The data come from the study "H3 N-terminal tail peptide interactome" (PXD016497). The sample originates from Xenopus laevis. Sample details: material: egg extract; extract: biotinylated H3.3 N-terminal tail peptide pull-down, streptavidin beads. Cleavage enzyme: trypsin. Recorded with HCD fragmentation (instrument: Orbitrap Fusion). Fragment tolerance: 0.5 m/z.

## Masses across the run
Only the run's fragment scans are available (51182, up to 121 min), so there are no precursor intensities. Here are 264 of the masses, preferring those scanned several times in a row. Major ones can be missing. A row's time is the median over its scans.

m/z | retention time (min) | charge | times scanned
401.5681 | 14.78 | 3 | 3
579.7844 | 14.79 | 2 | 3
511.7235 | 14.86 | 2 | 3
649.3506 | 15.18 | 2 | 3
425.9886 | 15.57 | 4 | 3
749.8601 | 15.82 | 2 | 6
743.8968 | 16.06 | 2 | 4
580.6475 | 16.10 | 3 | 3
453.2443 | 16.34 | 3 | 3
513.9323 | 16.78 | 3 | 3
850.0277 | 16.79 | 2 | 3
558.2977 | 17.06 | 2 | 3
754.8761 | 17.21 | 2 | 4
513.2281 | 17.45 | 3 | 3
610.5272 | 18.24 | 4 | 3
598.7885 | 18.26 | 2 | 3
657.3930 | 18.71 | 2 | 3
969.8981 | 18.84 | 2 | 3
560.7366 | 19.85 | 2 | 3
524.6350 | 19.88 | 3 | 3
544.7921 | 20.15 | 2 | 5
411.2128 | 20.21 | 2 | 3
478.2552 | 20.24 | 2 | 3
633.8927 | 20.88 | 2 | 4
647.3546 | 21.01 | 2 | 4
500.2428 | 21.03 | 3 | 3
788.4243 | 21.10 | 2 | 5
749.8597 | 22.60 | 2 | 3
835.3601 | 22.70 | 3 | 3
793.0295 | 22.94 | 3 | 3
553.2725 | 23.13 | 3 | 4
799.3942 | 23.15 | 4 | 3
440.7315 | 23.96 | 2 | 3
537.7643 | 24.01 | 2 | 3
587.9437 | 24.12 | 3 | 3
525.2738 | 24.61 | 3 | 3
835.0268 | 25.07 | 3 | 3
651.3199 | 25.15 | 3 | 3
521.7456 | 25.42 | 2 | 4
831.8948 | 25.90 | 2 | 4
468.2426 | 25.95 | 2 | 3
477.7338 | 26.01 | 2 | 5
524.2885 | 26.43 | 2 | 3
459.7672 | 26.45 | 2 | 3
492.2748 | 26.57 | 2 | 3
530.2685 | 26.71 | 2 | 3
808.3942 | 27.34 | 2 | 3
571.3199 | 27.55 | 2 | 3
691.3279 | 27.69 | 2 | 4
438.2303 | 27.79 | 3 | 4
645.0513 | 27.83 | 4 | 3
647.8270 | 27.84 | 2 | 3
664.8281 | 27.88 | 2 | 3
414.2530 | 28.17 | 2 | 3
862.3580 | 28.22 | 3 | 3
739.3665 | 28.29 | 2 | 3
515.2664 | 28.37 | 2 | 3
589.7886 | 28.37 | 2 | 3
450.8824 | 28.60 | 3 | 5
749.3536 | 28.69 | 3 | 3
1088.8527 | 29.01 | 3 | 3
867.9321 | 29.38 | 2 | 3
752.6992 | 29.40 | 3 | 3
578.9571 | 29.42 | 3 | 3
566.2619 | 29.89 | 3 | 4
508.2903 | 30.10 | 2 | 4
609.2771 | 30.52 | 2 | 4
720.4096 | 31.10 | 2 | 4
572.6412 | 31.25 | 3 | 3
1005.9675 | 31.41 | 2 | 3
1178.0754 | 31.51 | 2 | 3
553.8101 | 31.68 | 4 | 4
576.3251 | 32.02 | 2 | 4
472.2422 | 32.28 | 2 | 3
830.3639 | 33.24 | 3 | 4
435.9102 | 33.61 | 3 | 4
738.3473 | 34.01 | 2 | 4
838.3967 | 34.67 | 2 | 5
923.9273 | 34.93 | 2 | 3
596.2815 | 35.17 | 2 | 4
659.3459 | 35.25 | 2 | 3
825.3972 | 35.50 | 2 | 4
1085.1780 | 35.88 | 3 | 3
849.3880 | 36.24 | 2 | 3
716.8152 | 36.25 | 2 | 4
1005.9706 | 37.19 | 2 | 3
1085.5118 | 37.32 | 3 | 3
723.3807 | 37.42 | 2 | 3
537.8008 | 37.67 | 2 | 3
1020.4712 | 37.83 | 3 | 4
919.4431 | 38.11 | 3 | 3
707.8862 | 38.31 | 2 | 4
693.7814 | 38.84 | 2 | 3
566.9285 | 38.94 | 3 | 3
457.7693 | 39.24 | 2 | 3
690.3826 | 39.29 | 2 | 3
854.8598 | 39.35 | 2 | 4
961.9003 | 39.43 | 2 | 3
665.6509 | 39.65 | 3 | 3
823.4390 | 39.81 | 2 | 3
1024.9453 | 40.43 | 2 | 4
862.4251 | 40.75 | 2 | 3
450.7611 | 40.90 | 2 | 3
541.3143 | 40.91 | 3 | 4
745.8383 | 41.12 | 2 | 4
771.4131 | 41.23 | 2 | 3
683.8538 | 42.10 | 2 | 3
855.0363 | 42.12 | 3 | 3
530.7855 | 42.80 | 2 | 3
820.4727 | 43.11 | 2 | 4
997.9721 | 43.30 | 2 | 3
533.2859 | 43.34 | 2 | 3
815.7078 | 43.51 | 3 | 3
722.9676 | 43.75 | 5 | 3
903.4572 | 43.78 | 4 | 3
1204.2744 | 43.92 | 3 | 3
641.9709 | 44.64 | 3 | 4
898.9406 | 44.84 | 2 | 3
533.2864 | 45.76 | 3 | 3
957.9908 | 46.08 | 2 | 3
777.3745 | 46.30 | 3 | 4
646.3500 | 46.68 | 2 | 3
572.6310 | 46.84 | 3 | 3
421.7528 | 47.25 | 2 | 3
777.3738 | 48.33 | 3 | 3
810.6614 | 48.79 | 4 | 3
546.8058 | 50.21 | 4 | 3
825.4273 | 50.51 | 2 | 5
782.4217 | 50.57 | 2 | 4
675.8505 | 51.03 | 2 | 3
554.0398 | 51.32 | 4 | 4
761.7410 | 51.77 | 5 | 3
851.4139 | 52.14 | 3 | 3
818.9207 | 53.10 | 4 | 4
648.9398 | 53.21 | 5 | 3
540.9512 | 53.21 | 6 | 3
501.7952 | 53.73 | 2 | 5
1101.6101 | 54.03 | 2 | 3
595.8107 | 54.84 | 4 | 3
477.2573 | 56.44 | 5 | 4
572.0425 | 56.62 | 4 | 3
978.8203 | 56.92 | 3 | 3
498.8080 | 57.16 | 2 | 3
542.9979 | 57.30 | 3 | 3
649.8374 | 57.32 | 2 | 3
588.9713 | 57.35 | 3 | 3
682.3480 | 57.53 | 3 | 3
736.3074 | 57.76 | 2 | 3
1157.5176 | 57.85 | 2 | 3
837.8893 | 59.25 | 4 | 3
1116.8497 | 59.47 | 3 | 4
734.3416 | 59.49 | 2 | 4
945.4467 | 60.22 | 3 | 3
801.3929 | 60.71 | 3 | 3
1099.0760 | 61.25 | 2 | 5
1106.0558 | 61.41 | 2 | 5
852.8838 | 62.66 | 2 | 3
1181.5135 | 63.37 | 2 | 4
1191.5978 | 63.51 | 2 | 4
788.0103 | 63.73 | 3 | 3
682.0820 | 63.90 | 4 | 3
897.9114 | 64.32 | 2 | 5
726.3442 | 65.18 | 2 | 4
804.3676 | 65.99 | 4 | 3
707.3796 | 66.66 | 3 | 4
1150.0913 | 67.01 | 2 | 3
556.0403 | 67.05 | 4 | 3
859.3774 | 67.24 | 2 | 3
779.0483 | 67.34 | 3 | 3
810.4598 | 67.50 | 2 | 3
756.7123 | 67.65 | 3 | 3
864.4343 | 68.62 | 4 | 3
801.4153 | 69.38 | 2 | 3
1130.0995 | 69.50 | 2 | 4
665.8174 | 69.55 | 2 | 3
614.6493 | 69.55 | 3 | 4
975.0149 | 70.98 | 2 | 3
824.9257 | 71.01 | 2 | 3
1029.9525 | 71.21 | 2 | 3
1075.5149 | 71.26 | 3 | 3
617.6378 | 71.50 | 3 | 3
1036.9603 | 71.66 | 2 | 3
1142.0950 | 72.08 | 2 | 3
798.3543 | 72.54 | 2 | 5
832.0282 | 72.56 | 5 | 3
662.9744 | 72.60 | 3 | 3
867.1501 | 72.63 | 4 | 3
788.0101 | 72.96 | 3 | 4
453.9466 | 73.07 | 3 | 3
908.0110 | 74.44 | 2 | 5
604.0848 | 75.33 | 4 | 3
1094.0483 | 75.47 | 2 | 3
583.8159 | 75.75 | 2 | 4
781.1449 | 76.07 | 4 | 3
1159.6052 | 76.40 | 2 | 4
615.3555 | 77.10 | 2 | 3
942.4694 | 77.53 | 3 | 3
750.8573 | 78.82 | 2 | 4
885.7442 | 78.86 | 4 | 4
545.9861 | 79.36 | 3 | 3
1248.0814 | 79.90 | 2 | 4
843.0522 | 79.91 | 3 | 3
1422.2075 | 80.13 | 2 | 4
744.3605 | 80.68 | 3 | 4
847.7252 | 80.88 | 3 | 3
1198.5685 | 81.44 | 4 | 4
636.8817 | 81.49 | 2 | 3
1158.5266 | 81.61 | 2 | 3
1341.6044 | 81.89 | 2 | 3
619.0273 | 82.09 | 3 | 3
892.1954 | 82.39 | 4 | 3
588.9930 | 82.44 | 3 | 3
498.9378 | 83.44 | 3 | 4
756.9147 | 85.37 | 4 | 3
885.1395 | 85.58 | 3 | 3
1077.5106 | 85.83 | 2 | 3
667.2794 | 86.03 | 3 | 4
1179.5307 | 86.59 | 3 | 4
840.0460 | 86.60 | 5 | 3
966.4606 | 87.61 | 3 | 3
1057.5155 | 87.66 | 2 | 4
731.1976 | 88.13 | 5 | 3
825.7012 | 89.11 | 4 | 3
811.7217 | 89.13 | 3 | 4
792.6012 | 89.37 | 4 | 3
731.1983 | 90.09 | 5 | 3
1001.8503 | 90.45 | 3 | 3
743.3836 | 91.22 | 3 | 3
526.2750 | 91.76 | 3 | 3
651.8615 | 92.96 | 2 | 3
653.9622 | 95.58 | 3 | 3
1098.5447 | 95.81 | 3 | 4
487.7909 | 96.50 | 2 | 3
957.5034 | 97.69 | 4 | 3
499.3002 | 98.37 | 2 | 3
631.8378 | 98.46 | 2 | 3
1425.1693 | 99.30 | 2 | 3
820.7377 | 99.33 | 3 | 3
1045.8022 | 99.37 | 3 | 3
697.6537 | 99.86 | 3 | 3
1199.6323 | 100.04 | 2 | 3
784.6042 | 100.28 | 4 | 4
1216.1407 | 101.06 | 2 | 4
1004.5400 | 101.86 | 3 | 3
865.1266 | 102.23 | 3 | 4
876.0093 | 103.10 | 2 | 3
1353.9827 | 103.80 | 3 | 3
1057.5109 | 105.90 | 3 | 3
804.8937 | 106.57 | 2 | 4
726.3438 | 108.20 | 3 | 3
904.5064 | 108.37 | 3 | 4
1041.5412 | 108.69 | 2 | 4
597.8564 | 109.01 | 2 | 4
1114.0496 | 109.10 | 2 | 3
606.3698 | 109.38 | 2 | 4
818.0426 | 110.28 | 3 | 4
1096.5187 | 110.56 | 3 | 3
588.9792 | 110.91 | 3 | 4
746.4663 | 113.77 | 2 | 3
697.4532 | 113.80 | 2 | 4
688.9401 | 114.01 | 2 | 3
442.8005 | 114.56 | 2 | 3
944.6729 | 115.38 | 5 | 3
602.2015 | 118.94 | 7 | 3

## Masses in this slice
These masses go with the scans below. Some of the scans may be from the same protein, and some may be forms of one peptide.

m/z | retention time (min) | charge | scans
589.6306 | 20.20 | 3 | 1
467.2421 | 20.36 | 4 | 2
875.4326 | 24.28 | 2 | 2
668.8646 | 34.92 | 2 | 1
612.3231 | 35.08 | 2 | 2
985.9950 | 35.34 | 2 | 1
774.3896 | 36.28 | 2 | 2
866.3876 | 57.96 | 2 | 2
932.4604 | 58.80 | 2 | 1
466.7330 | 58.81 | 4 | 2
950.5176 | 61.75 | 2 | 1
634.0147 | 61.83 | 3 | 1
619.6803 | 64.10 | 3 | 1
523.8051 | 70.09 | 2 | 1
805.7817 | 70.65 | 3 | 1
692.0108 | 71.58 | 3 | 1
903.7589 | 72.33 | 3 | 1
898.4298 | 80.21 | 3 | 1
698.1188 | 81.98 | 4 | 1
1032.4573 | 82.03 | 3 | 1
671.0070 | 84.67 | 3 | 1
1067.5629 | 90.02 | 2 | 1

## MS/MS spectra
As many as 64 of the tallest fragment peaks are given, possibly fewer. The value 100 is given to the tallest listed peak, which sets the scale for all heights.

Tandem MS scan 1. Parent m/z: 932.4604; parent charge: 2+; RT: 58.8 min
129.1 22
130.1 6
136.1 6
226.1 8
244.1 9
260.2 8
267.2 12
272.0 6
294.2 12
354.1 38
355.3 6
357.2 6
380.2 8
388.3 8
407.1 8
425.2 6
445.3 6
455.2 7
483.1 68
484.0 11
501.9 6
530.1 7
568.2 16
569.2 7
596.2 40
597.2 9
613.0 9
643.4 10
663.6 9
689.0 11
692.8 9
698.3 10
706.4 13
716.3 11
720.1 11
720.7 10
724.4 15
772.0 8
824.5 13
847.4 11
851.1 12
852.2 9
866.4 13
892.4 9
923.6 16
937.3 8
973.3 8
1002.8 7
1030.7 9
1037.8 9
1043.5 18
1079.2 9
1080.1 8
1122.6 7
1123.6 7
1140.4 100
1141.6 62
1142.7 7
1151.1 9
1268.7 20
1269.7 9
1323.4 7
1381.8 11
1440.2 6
Peak assignments:
- 294.2: y2 +FK
- 425.2: y3 +M
- 1043.5: y8
- 1140.4: y9 +P
- 1268.7: y10 +K
- 1381.8: y11 +L
- 824.5: y13^2+ +HE
- 354.1: b3 +SEH
- 483.1: b4 +E
- 596.2: b5 +L
- 724.4: b6 +K
- 129.1: y1-H2O
- 407.1: y3-H2O
- 1122.6: y9-H2O
- 706.4: b6-H2O
- 455.2: a4
- 568.2: a5
- 923.6: p-H2O^2+
- 355.3: b3 iso1
- 484.0: b4 iso1
- 597.2: b5 iso1
- 1141.6: y9 iso1
- 1269.7: y10 iso1
Interpretation: SEHELKPPFSTWMFK
How sure: firm, 99%
Protein: TRPM8 channel-associated factor homolog (LOC108711268, A0A1L8GZZ1)

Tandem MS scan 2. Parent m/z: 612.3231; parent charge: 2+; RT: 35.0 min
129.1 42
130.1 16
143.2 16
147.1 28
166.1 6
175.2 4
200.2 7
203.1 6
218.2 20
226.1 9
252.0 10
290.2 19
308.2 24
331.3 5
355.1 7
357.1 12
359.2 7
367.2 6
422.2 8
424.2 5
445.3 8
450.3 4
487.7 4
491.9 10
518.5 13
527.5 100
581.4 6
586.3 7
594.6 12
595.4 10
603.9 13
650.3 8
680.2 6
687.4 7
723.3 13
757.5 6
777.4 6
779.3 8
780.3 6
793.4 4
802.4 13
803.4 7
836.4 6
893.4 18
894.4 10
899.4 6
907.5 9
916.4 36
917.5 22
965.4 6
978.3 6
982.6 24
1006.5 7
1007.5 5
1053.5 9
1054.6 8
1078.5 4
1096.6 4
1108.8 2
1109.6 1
Peak assignments:
- 147.1: y1 +K
- 218.2: y2 +A
- 331.3: y3 +L
- 445.3: y4 +N
- 687.4: y6 +LE
- 802.4: y7 +D
- 916.4: y8 +N
- 1053.5: y9 +H
- 527.5: y9^2+
- 308.2: b3 +GIH
- 422.2: b4 +N
- 650.3: b6 +DL
- 779.3: b7 +E
- 893.4: b8 +N
- 1006.5: b9 +L
- 129.1: y1-H2O
- 200.2: y2-H2O
- 899.4: y8-NH3
- 518.5: y9-H2O^2+
- 290.2: b3-H2O
- 143.2: a2
- 803.4: y7 iso1
- 894.4: b8 iso1
- 917.5: y8 iso1
- 1007.5: b9 iso1
Interpretation: GIHNDLENLAK
How sure: firm, 99%
Protein: TRPM8 channel-associated factor homolog (LOC108711268, A0A1L8GZZ1)

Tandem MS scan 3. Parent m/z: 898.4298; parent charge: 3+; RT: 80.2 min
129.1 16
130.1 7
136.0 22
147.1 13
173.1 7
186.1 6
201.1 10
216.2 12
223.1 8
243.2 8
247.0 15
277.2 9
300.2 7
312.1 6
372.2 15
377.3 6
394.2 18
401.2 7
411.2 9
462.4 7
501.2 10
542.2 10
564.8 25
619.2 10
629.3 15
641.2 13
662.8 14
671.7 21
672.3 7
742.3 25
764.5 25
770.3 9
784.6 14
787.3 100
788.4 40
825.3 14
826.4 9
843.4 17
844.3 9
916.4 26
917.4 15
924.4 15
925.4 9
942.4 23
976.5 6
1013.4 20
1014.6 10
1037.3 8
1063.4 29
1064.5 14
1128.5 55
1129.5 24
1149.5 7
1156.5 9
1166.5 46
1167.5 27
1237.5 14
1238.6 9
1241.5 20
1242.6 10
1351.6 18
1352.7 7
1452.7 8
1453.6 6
Peak assignments:
- 147.1: y1 +K
- 377.3: y3 +MV
- 619.2: y5 +NQ
- 787.3: y7 +PA
- 394.2: y7^2+
- 916.4: y8 +E
- 1063.4: y9 +F
- 1166.5: y10 +C
- 1237.5: y11 +A
- 1351.6: y12 +N
- 1452.7: y13 +T
- 976.5: y18^2+
- 501.2: b4
- 629.3: b5 +Q
- 742.3: b6 +L
- 843.4: b7 +T
- 942.4: b8 +V
- 1013.4: b9 +A
- 1128.5: b10 +D
- 564.8: b10^2+
- 1241.5: b11 +I
- 671.7: b12^2+ +T
- 764.5: b14^2+ +NA
- 129.1: y1-H2O
- 770.3: y7-NH3
- 1149.5: y10-NH3
- 825.3: b7-H2O
- 924.4: b8-H2O
- 662.8: b12-H2O^2+
- 136.0: Y immonium
- 788.4: y7 iso1
- 826.4: b7-H2O iso1
- 844.3: b7 iso1
- 917.4: y8 iso1
- 925.4: b8-H2O iso1
- 1064.5: y9 iso1
- 1129.5: b10 iso1
- 1167.5: y10 iso1
- 1238.6: y11 iso1
- 1242.6: b11 iso1
- 1352.7: y12 iso1
- 1453.6: y13 iso1
Interpretation: AYHEQLTVADITNACFEPANQMVK
How sure: firm, 99%
Protein: Tubulin alpha chain (tuba, P08537)

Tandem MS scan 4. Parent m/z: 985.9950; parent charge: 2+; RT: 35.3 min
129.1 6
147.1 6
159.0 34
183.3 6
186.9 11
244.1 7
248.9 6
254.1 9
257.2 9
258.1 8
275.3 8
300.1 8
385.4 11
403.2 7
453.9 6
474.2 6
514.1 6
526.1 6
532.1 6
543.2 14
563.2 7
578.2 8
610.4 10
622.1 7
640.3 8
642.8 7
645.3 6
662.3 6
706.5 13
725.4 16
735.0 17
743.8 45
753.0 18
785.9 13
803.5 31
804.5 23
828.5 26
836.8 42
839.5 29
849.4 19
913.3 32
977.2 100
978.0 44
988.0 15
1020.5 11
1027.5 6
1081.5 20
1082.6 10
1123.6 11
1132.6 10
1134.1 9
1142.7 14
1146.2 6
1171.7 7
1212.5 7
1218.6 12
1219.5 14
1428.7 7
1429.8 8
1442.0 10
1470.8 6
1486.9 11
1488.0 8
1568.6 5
Peak assignments:
- 147.1: y1 +K
- 275.3: y2 +Q
- 403.2: y3 +Q
- 645.3: y5 +NQ
- 839.5: y7 +GH
- 1081.5: y9 +EL
- 1218.6: y10 +H
- 1428.7: y12 +PI
- 743.8: y13^2+ +G
- 836.8: y14^2+ +W
- 186.9: b2 +EG
- 300.1: b3 +L
- 543.2: b5 +WG
- 640.3: b6 +P
- 1132.6: b10
- 1568.6: b14
- 913.3: b16^2+ +QQ
- 129.1: y1-H2O
- 514.1: y4-NH3
- 526.1: b5-NH3
- 1171.7: b11-H2O
- 725.4: a7
- 977.2: p-H2O^2+
- 1082.6: y9 iso1
Interpretation: EGLWGPIHELGHNQQQK
How sure: firm, 99%
Protein: TRPM8 channel-associated factor homolog (LOC108711268, A0A1L8GZZ1)

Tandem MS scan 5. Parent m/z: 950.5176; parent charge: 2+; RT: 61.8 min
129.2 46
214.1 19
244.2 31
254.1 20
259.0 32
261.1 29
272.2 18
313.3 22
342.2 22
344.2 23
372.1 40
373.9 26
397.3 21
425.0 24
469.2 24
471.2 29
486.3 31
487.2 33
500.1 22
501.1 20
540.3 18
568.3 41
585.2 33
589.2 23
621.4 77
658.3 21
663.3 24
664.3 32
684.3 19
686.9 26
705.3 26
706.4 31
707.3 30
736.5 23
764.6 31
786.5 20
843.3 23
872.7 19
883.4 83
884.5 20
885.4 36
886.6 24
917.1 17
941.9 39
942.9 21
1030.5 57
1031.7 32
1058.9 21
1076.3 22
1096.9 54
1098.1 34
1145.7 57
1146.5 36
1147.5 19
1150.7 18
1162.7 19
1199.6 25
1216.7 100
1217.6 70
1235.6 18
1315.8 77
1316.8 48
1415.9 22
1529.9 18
Peak assignments:
- 261.1: y2 +NK
- 487.2: y4 +IL
- 786.5: y7 +GNK
- 883.4: y8 +P
- 1030.5: y9 +F
- 1145.7: y10 +D
- 1216.7: y11 +A
- 1315.8: y12 +V
- 658.3: y12^2+
- 259.0: b3 +NSG
- 372.1: b4 +L
- 486.3: b5 +N
- 585.2: b6 +V
- 684.3: b7 +V
- 1199.6: y11-NH3
- 568.3: b6-NH3
- 344.2: a4
- 469.2: y4-H2O or b5-NH3
- 941.9: p-H2O^2+
- 884.5: y8 iso1
- 1031.7: y9 iso1
- 1146.5: y10 iso1
- 1217.6: y11 iso1
- 1316.8: y12 iso1
Interpretation: NSGLNVVADFPGNKILNK
How sure: firm, 99%
Protein: TRPM8 channel-associated factor homolog (LOC108711268, A0A1L8GZZ1)

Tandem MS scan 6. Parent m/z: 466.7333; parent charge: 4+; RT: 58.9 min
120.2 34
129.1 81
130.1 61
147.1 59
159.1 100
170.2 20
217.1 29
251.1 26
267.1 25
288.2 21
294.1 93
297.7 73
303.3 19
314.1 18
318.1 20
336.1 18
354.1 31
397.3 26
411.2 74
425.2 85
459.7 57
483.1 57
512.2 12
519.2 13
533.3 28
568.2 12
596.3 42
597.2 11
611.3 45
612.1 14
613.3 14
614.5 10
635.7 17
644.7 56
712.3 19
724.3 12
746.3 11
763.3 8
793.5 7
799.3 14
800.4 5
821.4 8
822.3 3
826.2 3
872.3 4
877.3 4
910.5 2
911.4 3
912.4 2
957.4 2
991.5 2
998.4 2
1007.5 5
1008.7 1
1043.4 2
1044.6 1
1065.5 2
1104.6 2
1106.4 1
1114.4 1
Same neutral mass as scan 1, at another charge and at about the same time. Recurring here: that scan's b3, b4, b5, b6, y2, y3 and y8.
Peak assignments:
- 147.1: y1 +K
- 294.1: y2 +F
- 425.2: y3 +M
- 611.3: y4 +W
- 712.3: y5 +T
- 799.3: y6 +S
- 1043.4: y8 +PF
- 217.1: b2 +SE
- 354.1: b3 +H
- 483.1: b4 +E
- 596.3: b5 +L
- 724.3: b6 +K
- 821.4: b7 +P
- 411.2: b7^2+
- 459.7: b8^2+ +P
- 1065.5: b9 +F
- 533.3: b9^2+
- 129.1: y1-H2O
- 336.1: b3-H2O
- 120.2: F immonium
- 159.1: W immonium
- 597.2: b5 iso1
- 612.1: y4 iso1
- 800.4: y6 iso1
- 822.3: b7 iso1
- 1044.6: y8 iso1
Interpretation: SEHELKPPFSTWMFK
How sure: firm, 99%
Protein: TRPM8 channel-associated factor homolog (LOC108711268, A0A1L8GZZ1)

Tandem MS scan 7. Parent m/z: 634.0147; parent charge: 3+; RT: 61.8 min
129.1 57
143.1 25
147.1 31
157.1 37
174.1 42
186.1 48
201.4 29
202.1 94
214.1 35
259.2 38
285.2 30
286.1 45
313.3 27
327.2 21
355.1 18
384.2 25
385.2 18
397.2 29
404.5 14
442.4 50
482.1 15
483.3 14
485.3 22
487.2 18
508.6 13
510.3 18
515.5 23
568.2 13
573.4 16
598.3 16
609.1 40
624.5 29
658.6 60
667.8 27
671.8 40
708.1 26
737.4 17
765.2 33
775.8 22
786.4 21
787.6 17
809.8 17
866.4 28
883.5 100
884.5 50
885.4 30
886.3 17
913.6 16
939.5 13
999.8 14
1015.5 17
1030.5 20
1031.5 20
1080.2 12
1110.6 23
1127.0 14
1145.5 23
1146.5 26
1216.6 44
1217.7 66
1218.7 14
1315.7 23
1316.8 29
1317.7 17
Same neutral mass as scan 5, at another charge and at about the same time. The peaks in common include scan 5's y4, y7, y8, y9, y10, y11, y12 and y12^2+.
Peak assignments:
- 147.1: y1 +K
- 487.2: y4 +ILN
- 786.4: y7 +GNK
- 883.5: y8 +P
- 442.4: y8^2+
- 1030.5: y9 +F
- 1145.5: y10 +D
- 573.4: y10^2+
- 1216.6: y11 +A
- 609.1: y11^2+
- 1315.7: y12 +V
- 658.6: y12^2+
- 708.1: y13^2+ +V
- 765.2: y14^2+ +N
- 202.1: b2 +NS
- 259.2: b3 +G
- 129.1: y1-H2O
- 355.1: b4-NH3
- 568.2: b6-NH3
- 737.4: b8-H2O
- 174.1: a2
- 884.5: y8 iso1
Interpretation: NSGLNVVADFPGNKILNK
How sure: firm, 99%
Protein: TRPM8 channel-associated factor homolog (LOC108711268, A0A1L8GZZ1)

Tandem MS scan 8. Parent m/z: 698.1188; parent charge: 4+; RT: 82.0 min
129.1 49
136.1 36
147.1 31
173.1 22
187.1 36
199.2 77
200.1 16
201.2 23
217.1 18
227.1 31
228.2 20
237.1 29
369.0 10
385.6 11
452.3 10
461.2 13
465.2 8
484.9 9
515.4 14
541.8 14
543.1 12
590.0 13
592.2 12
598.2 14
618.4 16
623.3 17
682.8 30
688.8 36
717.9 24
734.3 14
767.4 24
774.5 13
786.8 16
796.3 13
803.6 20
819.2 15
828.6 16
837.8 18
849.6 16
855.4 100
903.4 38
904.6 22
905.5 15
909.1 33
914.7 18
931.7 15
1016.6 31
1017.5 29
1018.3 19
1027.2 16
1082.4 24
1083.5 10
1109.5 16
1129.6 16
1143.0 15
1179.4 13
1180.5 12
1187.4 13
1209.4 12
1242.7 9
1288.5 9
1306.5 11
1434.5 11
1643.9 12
Peak assignments:
- 147.1: y1 +K
- 598.2: y5
- 590.0: y9^2+
- 1306.5: y10 +Q
- 1434.5: y12 +GA
- 717.9: y12^2+
- 774.5: y13^2+ +I
- 592.2: y15^3+ +LL
- 855.4: y23^3+
- 227.1: b2 +II
- 461.2: b4 +SF
- 1016.6: b10
- 1129.6: b11 +L
- 1242.7: b12 +L
- 129.1: y1-H2O
- 767.4: y6-NH3
- 903.4: y7-H2O
- 1643.9: y14-NH3
- 199.2: a2
- 136.1: Y immonium
- 904.6: y7-H2O iso1
Interpretation: IISFVREGGGLLIGAQAWHWSYSNK
How sure: firm, 99%
Protein: TRPM8 channel-associated factor homolog (LOC108711268, A0A1L8GZZ1)

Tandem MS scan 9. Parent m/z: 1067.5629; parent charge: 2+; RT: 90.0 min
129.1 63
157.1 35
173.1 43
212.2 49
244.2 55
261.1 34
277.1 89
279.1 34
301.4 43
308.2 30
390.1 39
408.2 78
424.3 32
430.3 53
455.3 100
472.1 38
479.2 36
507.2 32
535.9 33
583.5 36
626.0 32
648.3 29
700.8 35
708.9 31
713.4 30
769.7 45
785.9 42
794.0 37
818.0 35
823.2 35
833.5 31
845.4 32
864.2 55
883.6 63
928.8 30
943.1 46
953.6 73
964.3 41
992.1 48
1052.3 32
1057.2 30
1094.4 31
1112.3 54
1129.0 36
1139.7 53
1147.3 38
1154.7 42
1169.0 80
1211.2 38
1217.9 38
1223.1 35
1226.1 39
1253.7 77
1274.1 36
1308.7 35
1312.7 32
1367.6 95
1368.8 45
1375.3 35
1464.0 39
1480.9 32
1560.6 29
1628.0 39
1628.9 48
Peak assignments:
- 244.2: y2 +PK
- 455.3: y4 +PN
- 583.5: y5 +K
- 953.6: y8 +AWL
- 1139.7: y10 +SV
- 1253.7: y11 +N
- 1367.6: y12 +N
- 1480.9: y13 +L
- 1628.0: y14 +F
- 864.2: y15^2+ +V
- 277.1: b2 +EF
- 408.2: b3 +M
- 507.2: b4 +V
- 390.1: b3-H2O
- 1368.8: y12 iso1
- 1628.9: y14 iso1
Interpretation: EFMVFLNNSVAWLKPNPK
How sure: firm, 99%
Protein: TRPM8 channel-associated factor homolog (LOC108711268, A0A1L8GZZ1)

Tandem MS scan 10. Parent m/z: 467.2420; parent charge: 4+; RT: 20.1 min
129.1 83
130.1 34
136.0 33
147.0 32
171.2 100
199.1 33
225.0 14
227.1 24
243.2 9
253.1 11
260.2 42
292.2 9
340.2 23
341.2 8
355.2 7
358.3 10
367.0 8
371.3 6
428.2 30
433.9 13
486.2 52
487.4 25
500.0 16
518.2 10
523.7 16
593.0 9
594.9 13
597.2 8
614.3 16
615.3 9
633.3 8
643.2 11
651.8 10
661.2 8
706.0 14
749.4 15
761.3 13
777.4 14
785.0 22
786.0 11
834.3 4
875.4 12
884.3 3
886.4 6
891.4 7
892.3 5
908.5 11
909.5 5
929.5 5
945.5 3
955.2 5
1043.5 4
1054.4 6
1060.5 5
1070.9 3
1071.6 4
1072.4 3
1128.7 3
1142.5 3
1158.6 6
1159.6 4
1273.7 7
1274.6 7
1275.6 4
Peak assignments:
- 147.0: y1 +K
- 260.2: y2 +L
- 486.2: y4 +PE
- 614.3: y5 +K
- 777.4: y6 +Y
- 908.5: y7 +M
- 1071.6: y8 +Y
- 1158.6: y9 +S
- 1273.7: y10 +D
- 706.0: y11^2+ +H
- 749.4: y12^2+ +S
- 500.0: y12^3+
- 785.0: y13^2+ +A
- 523.7: y13^3+
- 834.3: y14^2+ +V
- 199.1: b2 +VV
- 129.1: y1-H2O
- 243.2: y2-NH3
- 891.4: y7-NH3
- 171.2: a2
- 428.2: a5
- 875.4: y15-NH3^2+ or y15-H2O^2+
- 136.0: Y immonium
- 892.3: y7-NH3 iso1
- 909.5: y7 iso1
- 1072.4: y8 iso1
- 1159.6: y9 iso1
- 1274.6: y10 iso1
Interpretation: VVVASHDSYMYKPELK
How sure: firm, 99%
Protein: TRPM8 channel-associated factor homolog (LOC108711268, A0A1L8GZZ1)

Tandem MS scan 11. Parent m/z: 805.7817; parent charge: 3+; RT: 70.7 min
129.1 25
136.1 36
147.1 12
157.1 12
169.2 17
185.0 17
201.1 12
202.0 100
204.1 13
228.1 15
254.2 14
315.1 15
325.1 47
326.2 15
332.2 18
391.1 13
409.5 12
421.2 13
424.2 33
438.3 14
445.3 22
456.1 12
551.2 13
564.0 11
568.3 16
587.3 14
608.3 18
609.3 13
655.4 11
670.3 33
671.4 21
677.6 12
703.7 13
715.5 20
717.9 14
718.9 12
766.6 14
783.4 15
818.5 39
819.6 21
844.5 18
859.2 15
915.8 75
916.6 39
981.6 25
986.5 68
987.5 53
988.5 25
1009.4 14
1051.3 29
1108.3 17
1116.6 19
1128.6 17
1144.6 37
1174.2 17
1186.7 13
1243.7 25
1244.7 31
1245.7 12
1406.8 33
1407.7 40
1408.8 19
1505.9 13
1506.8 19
Peak assignments:
- 147.1: y1 +K
- 204.1: y2 +G
- 332.2: y3 +K
- 445.3: y4 +I
- 608.3: y5 +Y
- 818.5: y7 +PI
- 986.5: y9 +PA
- 1186.7: y11 +AE
- 1243.7: y12 +G
- 1406.8: y13 +Y
- 703.7: y13^2+
- 1505.9: y14 +V
- 915.8: y17^2+ +PVQ
- 1051.3: y20^2+ +GTI
- 202.0: b2 +SN
- 315.1: b3 +L
- 587.3: b11^2+
- 715.5: b14^2+ +GAE
- 129.1: y1-H2O
- 185.0: b2-NH3
- 568.3: b6-H2O
- 981.6: a10
- 136.1: Y immonium
- 819.6: y7 iso1
- 987.5: y9 iso1
Interpretation: SNLGTIPVQVYGAEPAPIYIKGK
How sure: firm, 99%
Protein: TRPM8 channel-associated factor homolog (LOC108711268, A0A1L8GZZ1)

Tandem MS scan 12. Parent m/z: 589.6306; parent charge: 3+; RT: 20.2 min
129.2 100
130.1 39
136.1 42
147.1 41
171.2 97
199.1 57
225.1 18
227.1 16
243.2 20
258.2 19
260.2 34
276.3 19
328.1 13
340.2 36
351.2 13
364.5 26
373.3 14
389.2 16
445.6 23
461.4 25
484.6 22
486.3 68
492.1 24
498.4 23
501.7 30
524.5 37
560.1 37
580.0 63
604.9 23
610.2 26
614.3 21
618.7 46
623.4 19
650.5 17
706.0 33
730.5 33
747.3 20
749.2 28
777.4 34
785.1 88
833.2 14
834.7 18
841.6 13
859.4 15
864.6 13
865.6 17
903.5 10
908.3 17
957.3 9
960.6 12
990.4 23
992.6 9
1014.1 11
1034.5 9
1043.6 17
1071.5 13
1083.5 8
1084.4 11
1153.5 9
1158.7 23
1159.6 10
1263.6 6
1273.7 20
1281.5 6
Against scan 10, the neutral mass is about 99.07 Da lighter. The peaks in common include that scan's y6, y7, y8, y9, y10, y11^2+, y13^2+ and y14^2+.
Peak assignments:
- 147.1: y1 +K
- 260.2: y2 +L
- 389.2: y3 +E
- 486.3: y4 +P
- 614.3: y5 +K
- 777.4: y6 +Y
- 908.3: y7 +M
- 1071.5: y8 +Y
- 1158.7: y9 +S
- 580.0: y9^2+
- 1273.7: y10 +D
- 706.0: y11^2+ +H
- 785.1: y13^2+ +AS
- 834.7: y14^2+ +V
- 199.1: b2 +VV
- 859.4: b8
- 990.4: b9 +M
- 1153.5: b10 +Y
- 1281.5: b11 +K
- 129.2: y1-H2O
- 243.2: y2-NH3
- 1263.6: b11-H2O
- 171.2: a2
- 136.1: Y immonium
- 1159.6: y9 iso1
Interpretation: VVASHDSYMYKPELK
How sure: firm, 99%
Protein: TRPM8 channel-associated factor homolog (LOC108711268, A0A1L8GZZ1)

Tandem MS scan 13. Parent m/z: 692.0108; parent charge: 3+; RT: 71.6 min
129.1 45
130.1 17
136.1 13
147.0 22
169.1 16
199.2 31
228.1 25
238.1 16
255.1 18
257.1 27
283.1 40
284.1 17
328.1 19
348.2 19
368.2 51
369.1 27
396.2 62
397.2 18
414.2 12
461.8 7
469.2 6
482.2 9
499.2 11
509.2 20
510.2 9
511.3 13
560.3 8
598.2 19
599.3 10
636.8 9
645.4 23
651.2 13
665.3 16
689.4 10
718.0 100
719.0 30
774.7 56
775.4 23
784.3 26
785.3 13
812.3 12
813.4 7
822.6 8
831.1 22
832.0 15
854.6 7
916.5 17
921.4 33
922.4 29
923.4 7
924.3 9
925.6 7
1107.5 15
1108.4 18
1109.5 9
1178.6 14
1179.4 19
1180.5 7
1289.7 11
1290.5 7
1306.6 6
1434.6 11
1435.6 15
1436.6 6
Relative to scan 8, the neutral mass is about 715.44 Da lighter. Shared peaks include that scan's y1, y5, y10, y12, y12^2+ and y13^2+. Shifted by that mass: that scan's b11 to 414.2 (b5 here).
Peak assignments:
- 147.0: y1 +K
- 348.2: y3 +SN
- 511.3: y4 +Y
- 598.2: y5 +S
- 784.3: y6 +W
- 921.4: y7 +H
- 1107.5: y8 +W
- 1178.6: y9 +A
- 1306.6: y10 +Q
- 689.4: y11^2+ +A
- 1434.6: y12 +G
- 718.0: y12^2+
- 774.7: y13^2+ +I
- 831.1: y14^2+ +L
- 414.2: b5
- 129.1: y1-H2O
- 169.1: b2-H2O
- 283.1: b4-H2O
- 396.2: b5-H2O
- 509.2: b6-H2O
- 636.8: b13-H2O^2+
- 499.2: a6
- 136.1: Y immonium
- 397.2: b5-H2O iso1
- 510.2: b6-H2O iso1
- 785.3: y6 iso1
Interpretation: EGGGLLIGAQAWHWSYSNK
How sure: firm, 99%
Protein: TRPM8 channel-associated factor homolog (LOC108711268, A0A1L8GZZ1)

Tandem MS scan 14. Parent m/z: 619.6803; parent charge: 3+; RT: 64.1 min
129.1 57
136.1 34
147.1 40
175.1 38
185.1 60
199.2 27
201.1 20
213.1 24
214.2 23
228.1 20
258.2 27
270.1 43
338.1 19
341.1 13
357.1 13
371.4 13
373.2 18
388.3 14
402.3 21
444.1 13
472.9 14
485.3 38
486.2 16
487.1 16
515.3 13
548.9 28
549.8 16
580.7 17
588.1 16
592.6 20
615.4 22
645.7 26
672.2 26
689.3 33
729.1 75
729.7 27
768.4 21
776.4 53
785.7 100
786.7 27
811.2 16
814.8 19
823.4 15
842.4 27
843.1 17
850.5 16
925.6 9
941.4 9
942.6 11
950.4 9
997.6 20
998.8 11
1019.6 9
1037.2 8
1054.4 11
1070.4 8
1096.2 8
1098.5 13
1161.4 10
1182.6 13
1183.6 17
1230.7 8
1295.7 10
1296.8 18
Peak assignments:
- 388.3: y3 +IQK
- 1098.5: y9
- 615.4: y10^2+ +M
- 672.2: y11^2+ +L
- 729.1: y12^2+ +N
- 785.7: y13^2+ +I
- 842.4: y14^2+ +I
- 175.1: b2 +SS
- 515.3: b5 +IIN
- 129.1: y1-H2O
- 776.4: y13-H2O^2+
- 270.1: b3-H2O
- 147.1: y1 or a2
- 258.2: y2-NH3 or b5^2+
Interpretation: SSIINLMLRSPEQIQK
How sure: firm, 99%
Protein: Exportin-2 (cse1l, Q6GMY9)

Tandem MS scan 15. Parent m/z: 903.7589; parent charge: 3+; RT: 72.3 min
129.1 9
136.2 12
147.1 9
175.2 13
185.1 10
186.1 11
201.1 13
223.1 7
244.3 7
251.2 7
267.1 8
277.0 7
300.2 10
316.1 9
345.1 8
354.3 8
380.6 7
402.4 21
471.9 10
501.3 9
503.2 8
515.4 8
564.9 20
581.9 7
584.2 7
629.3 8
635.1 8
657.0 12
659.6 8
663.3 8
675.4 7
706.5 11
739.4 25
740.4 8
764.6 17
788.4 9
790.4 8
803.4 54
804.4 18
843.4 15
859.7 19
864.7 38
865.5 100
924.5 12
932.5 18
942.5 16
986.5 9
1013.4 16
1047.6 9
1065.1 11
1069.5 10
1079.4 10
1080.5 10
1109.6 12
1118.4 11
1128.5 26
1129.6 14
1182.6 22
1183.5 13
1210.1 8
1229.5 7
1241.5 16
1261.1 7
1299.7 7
Against scan 3, the neutral mass is about 15.99 Da heavier. Recurring here: that scan's b7, b8, b9, b10, b10^2+, b11, b14^2+ and y1. Shifted by that mass, divided by the ion's charge: that scan's y7 to 803.4, y7^2+ to 402.4, y8 to 932.5, y9 to 1079.4, y10 to 1182.6.
Peak assignments:
- 147.1: y1 +K
- 706.5: y6
- 803.4: y7 +P
- 402.4: y7^2+
- 932.5: y8 +E
- 1079.4: y9 +F
- 1182.6: y10 +C
- 501.3: b4
- 251.2: b4^2+
- 629.3: b5 +Q
- 843.4: b7 +LT
- 942.5: b8 +V
- 471.9: b8^2+
- 1013.4: b9 +A
- 1128.5: b10 +D
- 564.9: b10^2+
- 1241.5: b11 +I
- 764.6: b14^2+ +TNA
- 129.1: y1-H2O
- 503.2: y4-H2O
- 675.4: y12-H2O^2+
- 924.5: b8-H2O
- 136.2: Y immonium
- 804.4: y7 iso1
- 1129.6: b10 iso1
- 1183.5: y10 iso1
Interpretation: AYHEQLTVADITNACFEPANQM[+15.9949]VK
How sure: firm, 99%
Protein: Tubulin alpha chain (tuba, P08537)

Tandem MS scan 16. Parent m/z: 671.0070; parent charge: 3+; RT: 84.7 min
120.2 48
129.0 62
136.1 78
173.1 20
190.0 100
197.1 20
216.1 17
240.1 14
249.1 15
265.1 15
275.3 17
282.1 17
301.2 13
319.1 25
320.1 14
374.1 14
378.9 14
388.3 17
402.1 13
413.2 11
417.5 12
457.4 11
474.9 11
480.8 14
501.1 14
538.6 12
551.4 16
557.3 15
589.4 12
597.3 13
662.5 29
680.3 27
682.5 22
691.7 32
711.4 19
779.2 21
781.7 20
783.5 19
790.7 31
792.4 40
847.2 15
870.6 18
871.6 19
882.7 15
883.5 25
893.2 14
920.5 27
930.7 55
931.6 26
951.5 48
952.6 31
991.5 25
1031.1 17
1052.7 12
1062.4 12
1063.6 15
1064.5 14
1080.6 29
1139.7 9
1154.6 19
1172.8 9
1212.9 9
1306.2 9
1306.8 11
Peak assignments:
- 275.3: y2 +KK
- 388.3: y3 +L
- 551.4: y4 +Y
- 680.3: y5 +E
- 951.5: y8 +GLT
- 597.3: y10^2+ +LQ
- 1306.8: y11 +N
- 682.5: y12^2+ +G
- 790.7: y14^2+ +SE
- 847.2: y15^2+ +L
- 190.0: b1 +[+42.0106]-M[+15.9949]
- 319.1: b2 +E
- 129.0: y1-H2O
- 136.1: Y immonium
- 952.6: y8 iso1
Interpretation: [+42.0106]-M[+15.9949]ELSEGNLQGLTEYLKK
How sure: firm, 99%
Protein: Exportin-2 (cse1l, Q6GMY9)

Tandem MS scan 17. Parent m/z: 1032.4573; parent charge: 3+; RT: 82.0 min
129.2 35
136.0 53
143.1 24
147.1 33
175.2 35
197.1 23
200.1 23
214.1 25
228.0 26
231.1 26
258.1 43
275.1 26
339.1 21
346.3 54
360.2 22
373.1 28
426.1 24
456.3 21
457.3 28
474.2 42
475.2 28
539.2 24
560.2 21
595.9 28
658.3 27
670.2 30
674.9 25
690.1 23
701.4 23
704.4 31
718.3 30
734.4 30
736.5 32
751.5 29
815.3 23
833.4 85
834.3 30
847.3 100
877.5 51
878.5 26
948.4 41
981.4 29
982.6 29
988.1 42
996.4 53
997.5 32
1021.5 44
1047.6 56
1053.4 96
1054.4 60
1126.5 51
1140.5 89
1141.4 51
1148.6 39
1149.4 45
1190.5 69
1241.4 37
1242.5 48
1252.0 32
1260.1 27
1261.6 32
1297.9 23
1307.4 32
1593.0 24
Peak assignments:
- 147.1: y1 +K
- 275.1: y2 +Q
- 346.3: y3 +A
- 474.2: y4 +Q
- 718.3: y6 +ED
- 833.4: y7 +D
- 996.4: y8 +Y
- 1053.4: y9 +G
- 1140.5: y10 +S
- 1241.4: y11 +T
- 704.4: b7
- 1149.4: b12
- 129.2: y1-H2O
- 456.3: y4-H2O
- 701.4: y6-NH3
- 457.3: y4-NH3 or b5-H2O
- 815.3: y7-H2O or y15-H2O^2+
- 136.0: Y immonium
- 834.3: y7 iso1
- 997.5: y8 iso1
- 1054.4: y9 iso1
- 1141.4: y10 iso1
Interpretation: SGCQVQTSSGLTEGLGVFCTSGYDEDQAQK
How sure: good, 90%
Protein: TRPM8 channel-associated factor homolog (LOC108711268, A0A1L8GZZ1)

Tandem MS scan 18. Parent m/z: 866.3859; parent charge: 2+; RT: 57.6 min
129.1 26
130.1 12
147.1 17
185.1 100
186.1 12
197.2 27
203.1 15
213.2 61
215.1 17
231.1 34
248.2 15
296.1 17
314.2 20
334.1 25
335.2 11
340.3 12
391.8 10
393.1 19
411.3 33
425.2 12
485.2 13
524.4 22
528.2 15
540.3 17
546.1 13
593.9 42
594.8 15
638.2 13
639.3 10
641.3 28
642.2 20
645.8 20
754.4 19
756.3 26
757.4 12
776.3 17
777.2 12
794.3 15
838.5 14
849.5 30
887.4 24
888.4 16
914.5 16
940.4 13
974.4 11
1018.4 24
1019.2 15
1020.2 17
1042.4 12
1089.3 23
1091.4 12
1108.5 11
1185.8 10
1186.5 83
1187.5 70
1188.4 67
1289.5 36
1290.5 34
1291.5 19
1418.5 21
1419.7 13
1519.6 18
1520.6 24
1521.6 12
Peak assignments:
- 147.1: y1 +K
- 248.2: y2 +T
- 411.3: y3 +Y
- 540.3: y4 +E
- 641.3: y5 +T
- 756.3: y6 +D
- 887.4: y7 +M
- 1018.4: y8 +M
- 1089.3: y9 +A
- 1186.5: y10 +P
- 593.9: y10^2+
- 1289.5: y11 +C
- 1418.5: y12 +E
- 1519.6: y13 +T
- 213.2: b2 +VL
- 314.2: b3 +T
- 546.1: b5 +EC
- 1091.4: b10
- 129.1: y1-H2O
- 231.1: y2-NH3
- 393.1: y3-H2O
- 296.1: b3-H2O
- 425.2: b4-H2O
- 528.2: b5-H2O
- 185.1: a2
- 757.4: y6 iso1
- 888.4: y7 iso1
- 1019.2: y8 iso1
- 1187.5: y10 iso1
- 1290.5: y11 iso1
- 1419.7: y12 iso1
Interpretation: VLTECPAMMDTEYTK
How sure: firm, 99%
Protein: a variant or close relative of Exportin-2 (cse1l, Q6GMY9)

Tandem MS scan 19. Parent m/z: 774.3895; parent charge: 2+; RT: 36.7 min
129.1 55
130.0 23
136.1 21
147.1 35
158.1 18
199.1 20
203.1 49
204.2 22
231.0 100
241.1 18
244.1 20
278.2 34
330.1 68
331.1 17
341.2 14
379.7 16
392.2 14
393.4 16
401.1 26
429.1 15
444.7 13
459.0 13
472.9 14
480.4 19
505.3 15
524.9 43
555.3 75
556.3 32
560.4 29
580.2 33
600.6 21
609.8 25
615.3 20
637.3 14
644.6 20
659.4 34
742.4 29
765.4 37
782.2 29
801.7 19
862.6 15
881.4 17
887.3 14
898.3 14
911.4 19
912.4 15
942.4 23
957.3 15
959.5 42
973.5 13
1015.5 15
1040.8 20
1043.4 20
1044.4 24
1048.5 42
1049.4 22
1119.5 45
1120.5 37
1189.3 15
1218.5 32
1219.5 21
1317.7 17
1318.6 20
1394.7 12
Peak assignments:
- 147.1: y1 +K
- 278.2: y2 +M
- 392.2: y3 +N
- 505.3: y4 +L
- 782.2: y6 +NY
- 911.4: y7 +E
- 1048.5: y8 +H
- 524.9: y8^2+
- 1119.5: y9 +A
- 560.4: y9^2+
- 1218.5: y10 +V
- 609.8: y10^2+
- 1317.7: y11 +V
- 659.4: y11^2+
- 231.0: b2 +MV
- 330.1: b3 +V
- 429.1: b4 +V
- 637.3: b6 +AH
- 1043.4: b9 +ENY
- 129.1: y1-H2O
- 203.1: a2
- 401.1: a4
- 765.4: p-H2O^2+
- 136.1: Y immonium
- 1049.4: y8 iso1
- 1120.5: y9 iso1
- 1219.5: y10 iso1
Interpretation: MVVVAHENYLNMK
How sure: firm, 99%
Protein: TRPM8 channel-associated factor homolog (LOC108711268, A0A1L8GZZ1)

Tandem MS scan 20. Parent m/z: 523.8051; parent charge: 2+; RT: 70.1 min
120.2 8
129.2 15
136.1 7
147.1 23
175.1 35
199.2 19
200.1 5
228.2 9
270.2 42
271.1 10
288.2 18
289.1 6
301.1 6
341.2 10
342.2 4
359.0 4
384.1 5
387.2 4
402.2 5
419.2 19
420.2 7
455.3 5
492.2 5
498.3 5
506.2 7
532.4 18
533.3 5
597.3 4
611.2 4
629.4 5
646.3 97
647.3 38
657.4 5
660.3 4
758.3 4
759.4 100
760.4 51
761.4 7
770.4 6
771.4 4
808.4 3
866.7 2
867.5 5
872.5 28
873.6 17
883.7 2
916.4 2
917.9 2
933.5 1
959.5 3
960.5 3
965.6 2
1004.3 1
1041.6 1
Peak assignments:
- 419.2: y3 +MLR
- 532.4: y4 +L
- 646.3: y5 +N
- 759.4: y6 +I
- 959.5: y8 +SI
- 402.2: y3-NH3
- 629.4: y5-NH3
- 498.3: b5-NH3
- 147.1: a2
- 175.1: y1 or b2
- 270.2: b3-H2O or y2-H2O
- 288.2: y2 or b3
- 872.5: y7 or b8
- 420.2: y3 iso1
- 533.3: y4 iso1
- 647.3: y5 iso1
- 760.4: y6 iso1
Interpretation: SSIINLMLR
How sure: firm, 99%
Protein: Exportin-2 (cse1l, Q6GMY9)

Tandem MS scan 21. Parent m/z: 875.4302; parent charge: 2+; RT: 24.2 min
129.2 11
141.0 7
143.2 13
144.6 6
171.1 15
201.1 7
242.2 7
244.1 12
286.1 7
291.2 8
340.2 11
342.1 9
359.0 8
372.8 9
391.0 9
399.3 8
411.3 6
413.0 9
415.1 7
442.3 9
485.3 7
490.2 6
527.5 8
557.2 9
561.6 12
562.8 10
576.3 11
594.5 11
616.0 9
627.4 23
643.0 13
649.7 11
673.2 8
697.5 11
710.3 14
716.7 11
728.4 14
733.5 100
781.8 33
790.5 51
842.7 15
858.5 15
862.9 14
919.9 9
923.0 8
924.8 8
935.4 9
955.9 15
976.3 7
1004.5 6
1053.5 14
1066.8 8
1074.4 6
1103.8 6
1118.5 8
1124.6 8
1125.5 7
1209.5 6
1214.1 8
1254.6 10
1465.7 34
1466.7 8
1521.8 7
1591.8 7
Peak assignments:
- 244.1: y2 +PK
- 710.3: y5 +YRF
- 1053.5: y8 +TNQ
- 527.5: y8^2+
- 1124.6: y9 +A
- 627.4: y10^2+ +E
- 1465.7: y12 +PD
- 733.5: y12^2+
- 790.5: y13^2+ +N
- 171.1: b2 +AV
- 129.2: y1-H2O
- 935.4: y7-NH3
- 781.8: y13-H2O^2+
- 143.2: a2
- 1125.5: y9 iso1
- 1466.7: y12 iso1
Interpretation: AVNPDEATNQYRFPK
How sure: firm, 99%
Protein: TRPM8 channel-associated factor homolog (LOC108711268, A0A1L8GZZ1)

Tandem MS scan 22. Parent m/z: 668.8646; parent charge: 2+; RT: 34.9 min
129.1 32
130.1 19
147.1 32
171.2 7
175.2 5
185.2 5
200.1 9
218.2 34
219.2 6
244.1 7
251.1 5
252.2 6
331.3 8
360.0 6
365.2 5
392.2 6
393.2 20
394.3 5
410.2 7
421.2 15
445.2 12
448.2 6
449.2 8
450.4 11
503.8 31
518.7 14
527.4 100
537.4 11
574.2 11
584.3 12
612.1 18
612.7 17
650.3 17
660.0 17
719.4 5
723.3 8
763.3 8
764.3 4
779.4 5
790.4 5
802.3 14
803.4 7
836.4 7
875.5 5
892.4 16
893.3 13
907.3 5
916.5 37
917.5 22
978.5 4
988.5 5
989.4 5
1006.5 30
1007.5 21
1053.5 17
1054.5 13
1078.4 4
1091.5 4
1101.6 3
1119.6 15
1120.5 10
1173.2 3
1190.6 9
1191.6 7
Relative to scan 2, this peptide measures about 113.08 Da heavier. The peaks in common include scan 2's y1, y2, y3, y4, y7, y8, y9 and y9^2+. Moved by the same mass: scan 2's b3 to 421.2 (b4 here), b6 to 763.3 (b7 here), b7 to 892.4 (b8 here), b8 to 1006.5 (b9 here), b9 to 1119.6 (b10 here).
Peak assignments:
- 147.1: y1 +K
- 218.2: y2 +A
- 331.3: y3 +L
- 445.2: y4 +N
- 574.2: y5 +E
- 802.3: y7 +DL
- 916.5: y8 +N
- 1053.5: y9 +H
- 527.4: y9^2+
- 171.2: b2 +IG
- 421.2: b4 +IH
- 650.3: b6 +ND
- 763.3: b7 +L
- 892.4: b8 +E
- 1006.5: b9 +N
- 503.8: b9^2+
- 1119.6: b10 +L
- 1190.6: b11 +A
- 129.1: y1-H2O
- 200.1: y2-H2O
- 875.5: b8-NH3
- 988.5: b9-H2O
- 989.4: b9-NH3
- 1101.6: b10-H2O
- 393.2: a4
- 978.5: a9
- 1091.5: a10
- 660.0: p-H2O^2+
- 764.3: b7 iso1
- 803.4: y7 iso1
- 917.5: y8 iso1
- 1007.5: b9 iso1
- 1054.5: y9 iso1
- 1120.5: b10 iso1
- 1191.6: b11 iso1
Interpretation: IGIHNDLENLAK
How sure: firm, 99%
Protein: TRPM8 channel-associated factor homolog (LOC108711268, A0A1L8GZZ1)

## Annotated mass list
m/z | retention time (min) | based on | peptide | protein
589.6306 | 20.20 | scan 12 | VVASHDSYMYKPELK | TRPM8 channel-associated factor homolog (A0A1L8GZZ1)
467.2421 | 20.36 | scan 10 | VVVASHDSYMYKPELK | TRPM8 channel-associated factor homolog (A0A1L8GZZ1)
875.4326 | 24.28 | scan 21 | AVNPDEATNQYRFPK | TRPM8 channel-associated factor homolog (A0A1L8GZZ1)
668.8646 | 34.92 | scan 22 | IGIHNDLENLAK | TRPM8 channel-associated factor homolog (A0A1L8GZZ1)
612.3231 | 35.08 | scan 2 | GIHNDLENLAK | TRPM8 channel-associated factor homolog (A0A1L8GZZ1)
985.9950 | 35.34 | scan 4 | EGLWGPIHELGHNQQQK | TRPM8 channel-associated factor homolog (A0A1L8GZZ1)
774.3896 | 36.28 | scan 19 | MVVVAHENYLNMK | TRPM8 channel-associated factor homolog (A0A1L8GZZ1)
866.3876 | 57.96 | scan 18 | VLTECPAMMDTEYTK | a variant or close relative of cse1l
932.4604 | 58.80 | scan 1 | SEHELKPPFSTWMFK | TRPM8 channel-associated factor homolog (A0A1L8GZZ1)
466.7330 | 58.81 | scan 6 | SEHELKPPFSTWMFK | TRPM8 channel-associated factor homolog (A0A1L8GZZ1)
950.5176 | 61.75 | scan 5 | NSGLNVVADFPGNKILNK | TRPM8 channel-associated factor homolog (A0A1L8GZZ1)
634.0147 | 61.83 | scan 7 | NSGLNVVADFPGNKILNK | TRPM8 channel-associated factor homolog (A0A1L8GZZ1)
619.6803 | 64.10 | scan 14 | SSIINLMLRSPEQIQK | cse1l
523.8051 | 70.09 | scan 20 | SSIINLMLR | cse1l
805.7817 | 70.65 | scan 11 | SNLGTIPVQVYGAEPAPIYIKGK | TRPM8 channel-associated factor homolog (A0A1L8GZZ1)
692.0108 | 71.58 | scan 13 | EGGGLLIGAQAWHWSYSNK | TRPM8 channel-associated factor homolog (A0A1L8GZZ1)
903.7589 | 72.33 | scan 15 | AYHEQLTVADITNACFEPANQM[+15.9949]VK | tuba
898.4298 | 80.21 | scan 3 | AYHEQLTVADITNACFEPANQMVK | tuba
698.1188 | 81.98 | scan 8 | IISFVREGGGLLIGAQAWHWSYSNK | TRPM8 channel-associated factor homolog (A0A1L8GZZ1)
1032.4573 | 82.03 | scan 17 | SGCQVQTSSGLTEGLGVFCTSGYDEDQAQK | TRPM8 channel-associated factor homolog (A0A1L8GZZ1)
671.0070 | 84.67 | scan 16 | [+42.0106]-M[+15.9949]ELSEGNLQGLTEYLKK | cse1l
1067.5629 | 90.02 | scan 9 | EFMVFLNNSVAWLKPNPK | TRPM8 channel-associated factor homolog (A0A1L8GZZ1)

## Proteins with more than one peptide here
- Scans 1, 2, 4, 5, 6, 7, 8, 9, 10, 11, 12, 13, 17, 19, 21 and 22: 14 peptides of TRPM8 channel-associated factor homolog (LOC108711268, A0A1L8GZZ1). These scans cover residues 58-88, 107-161, 263-278, 296-307, 364-381, 398-412, 423-437, 606-628 and 734-750 of its 904 residues.
- Scans 14, 16, 18 and 20: 4 peptides of Exportin-2 (cse1l, Q6GMY9) or of its close relatives.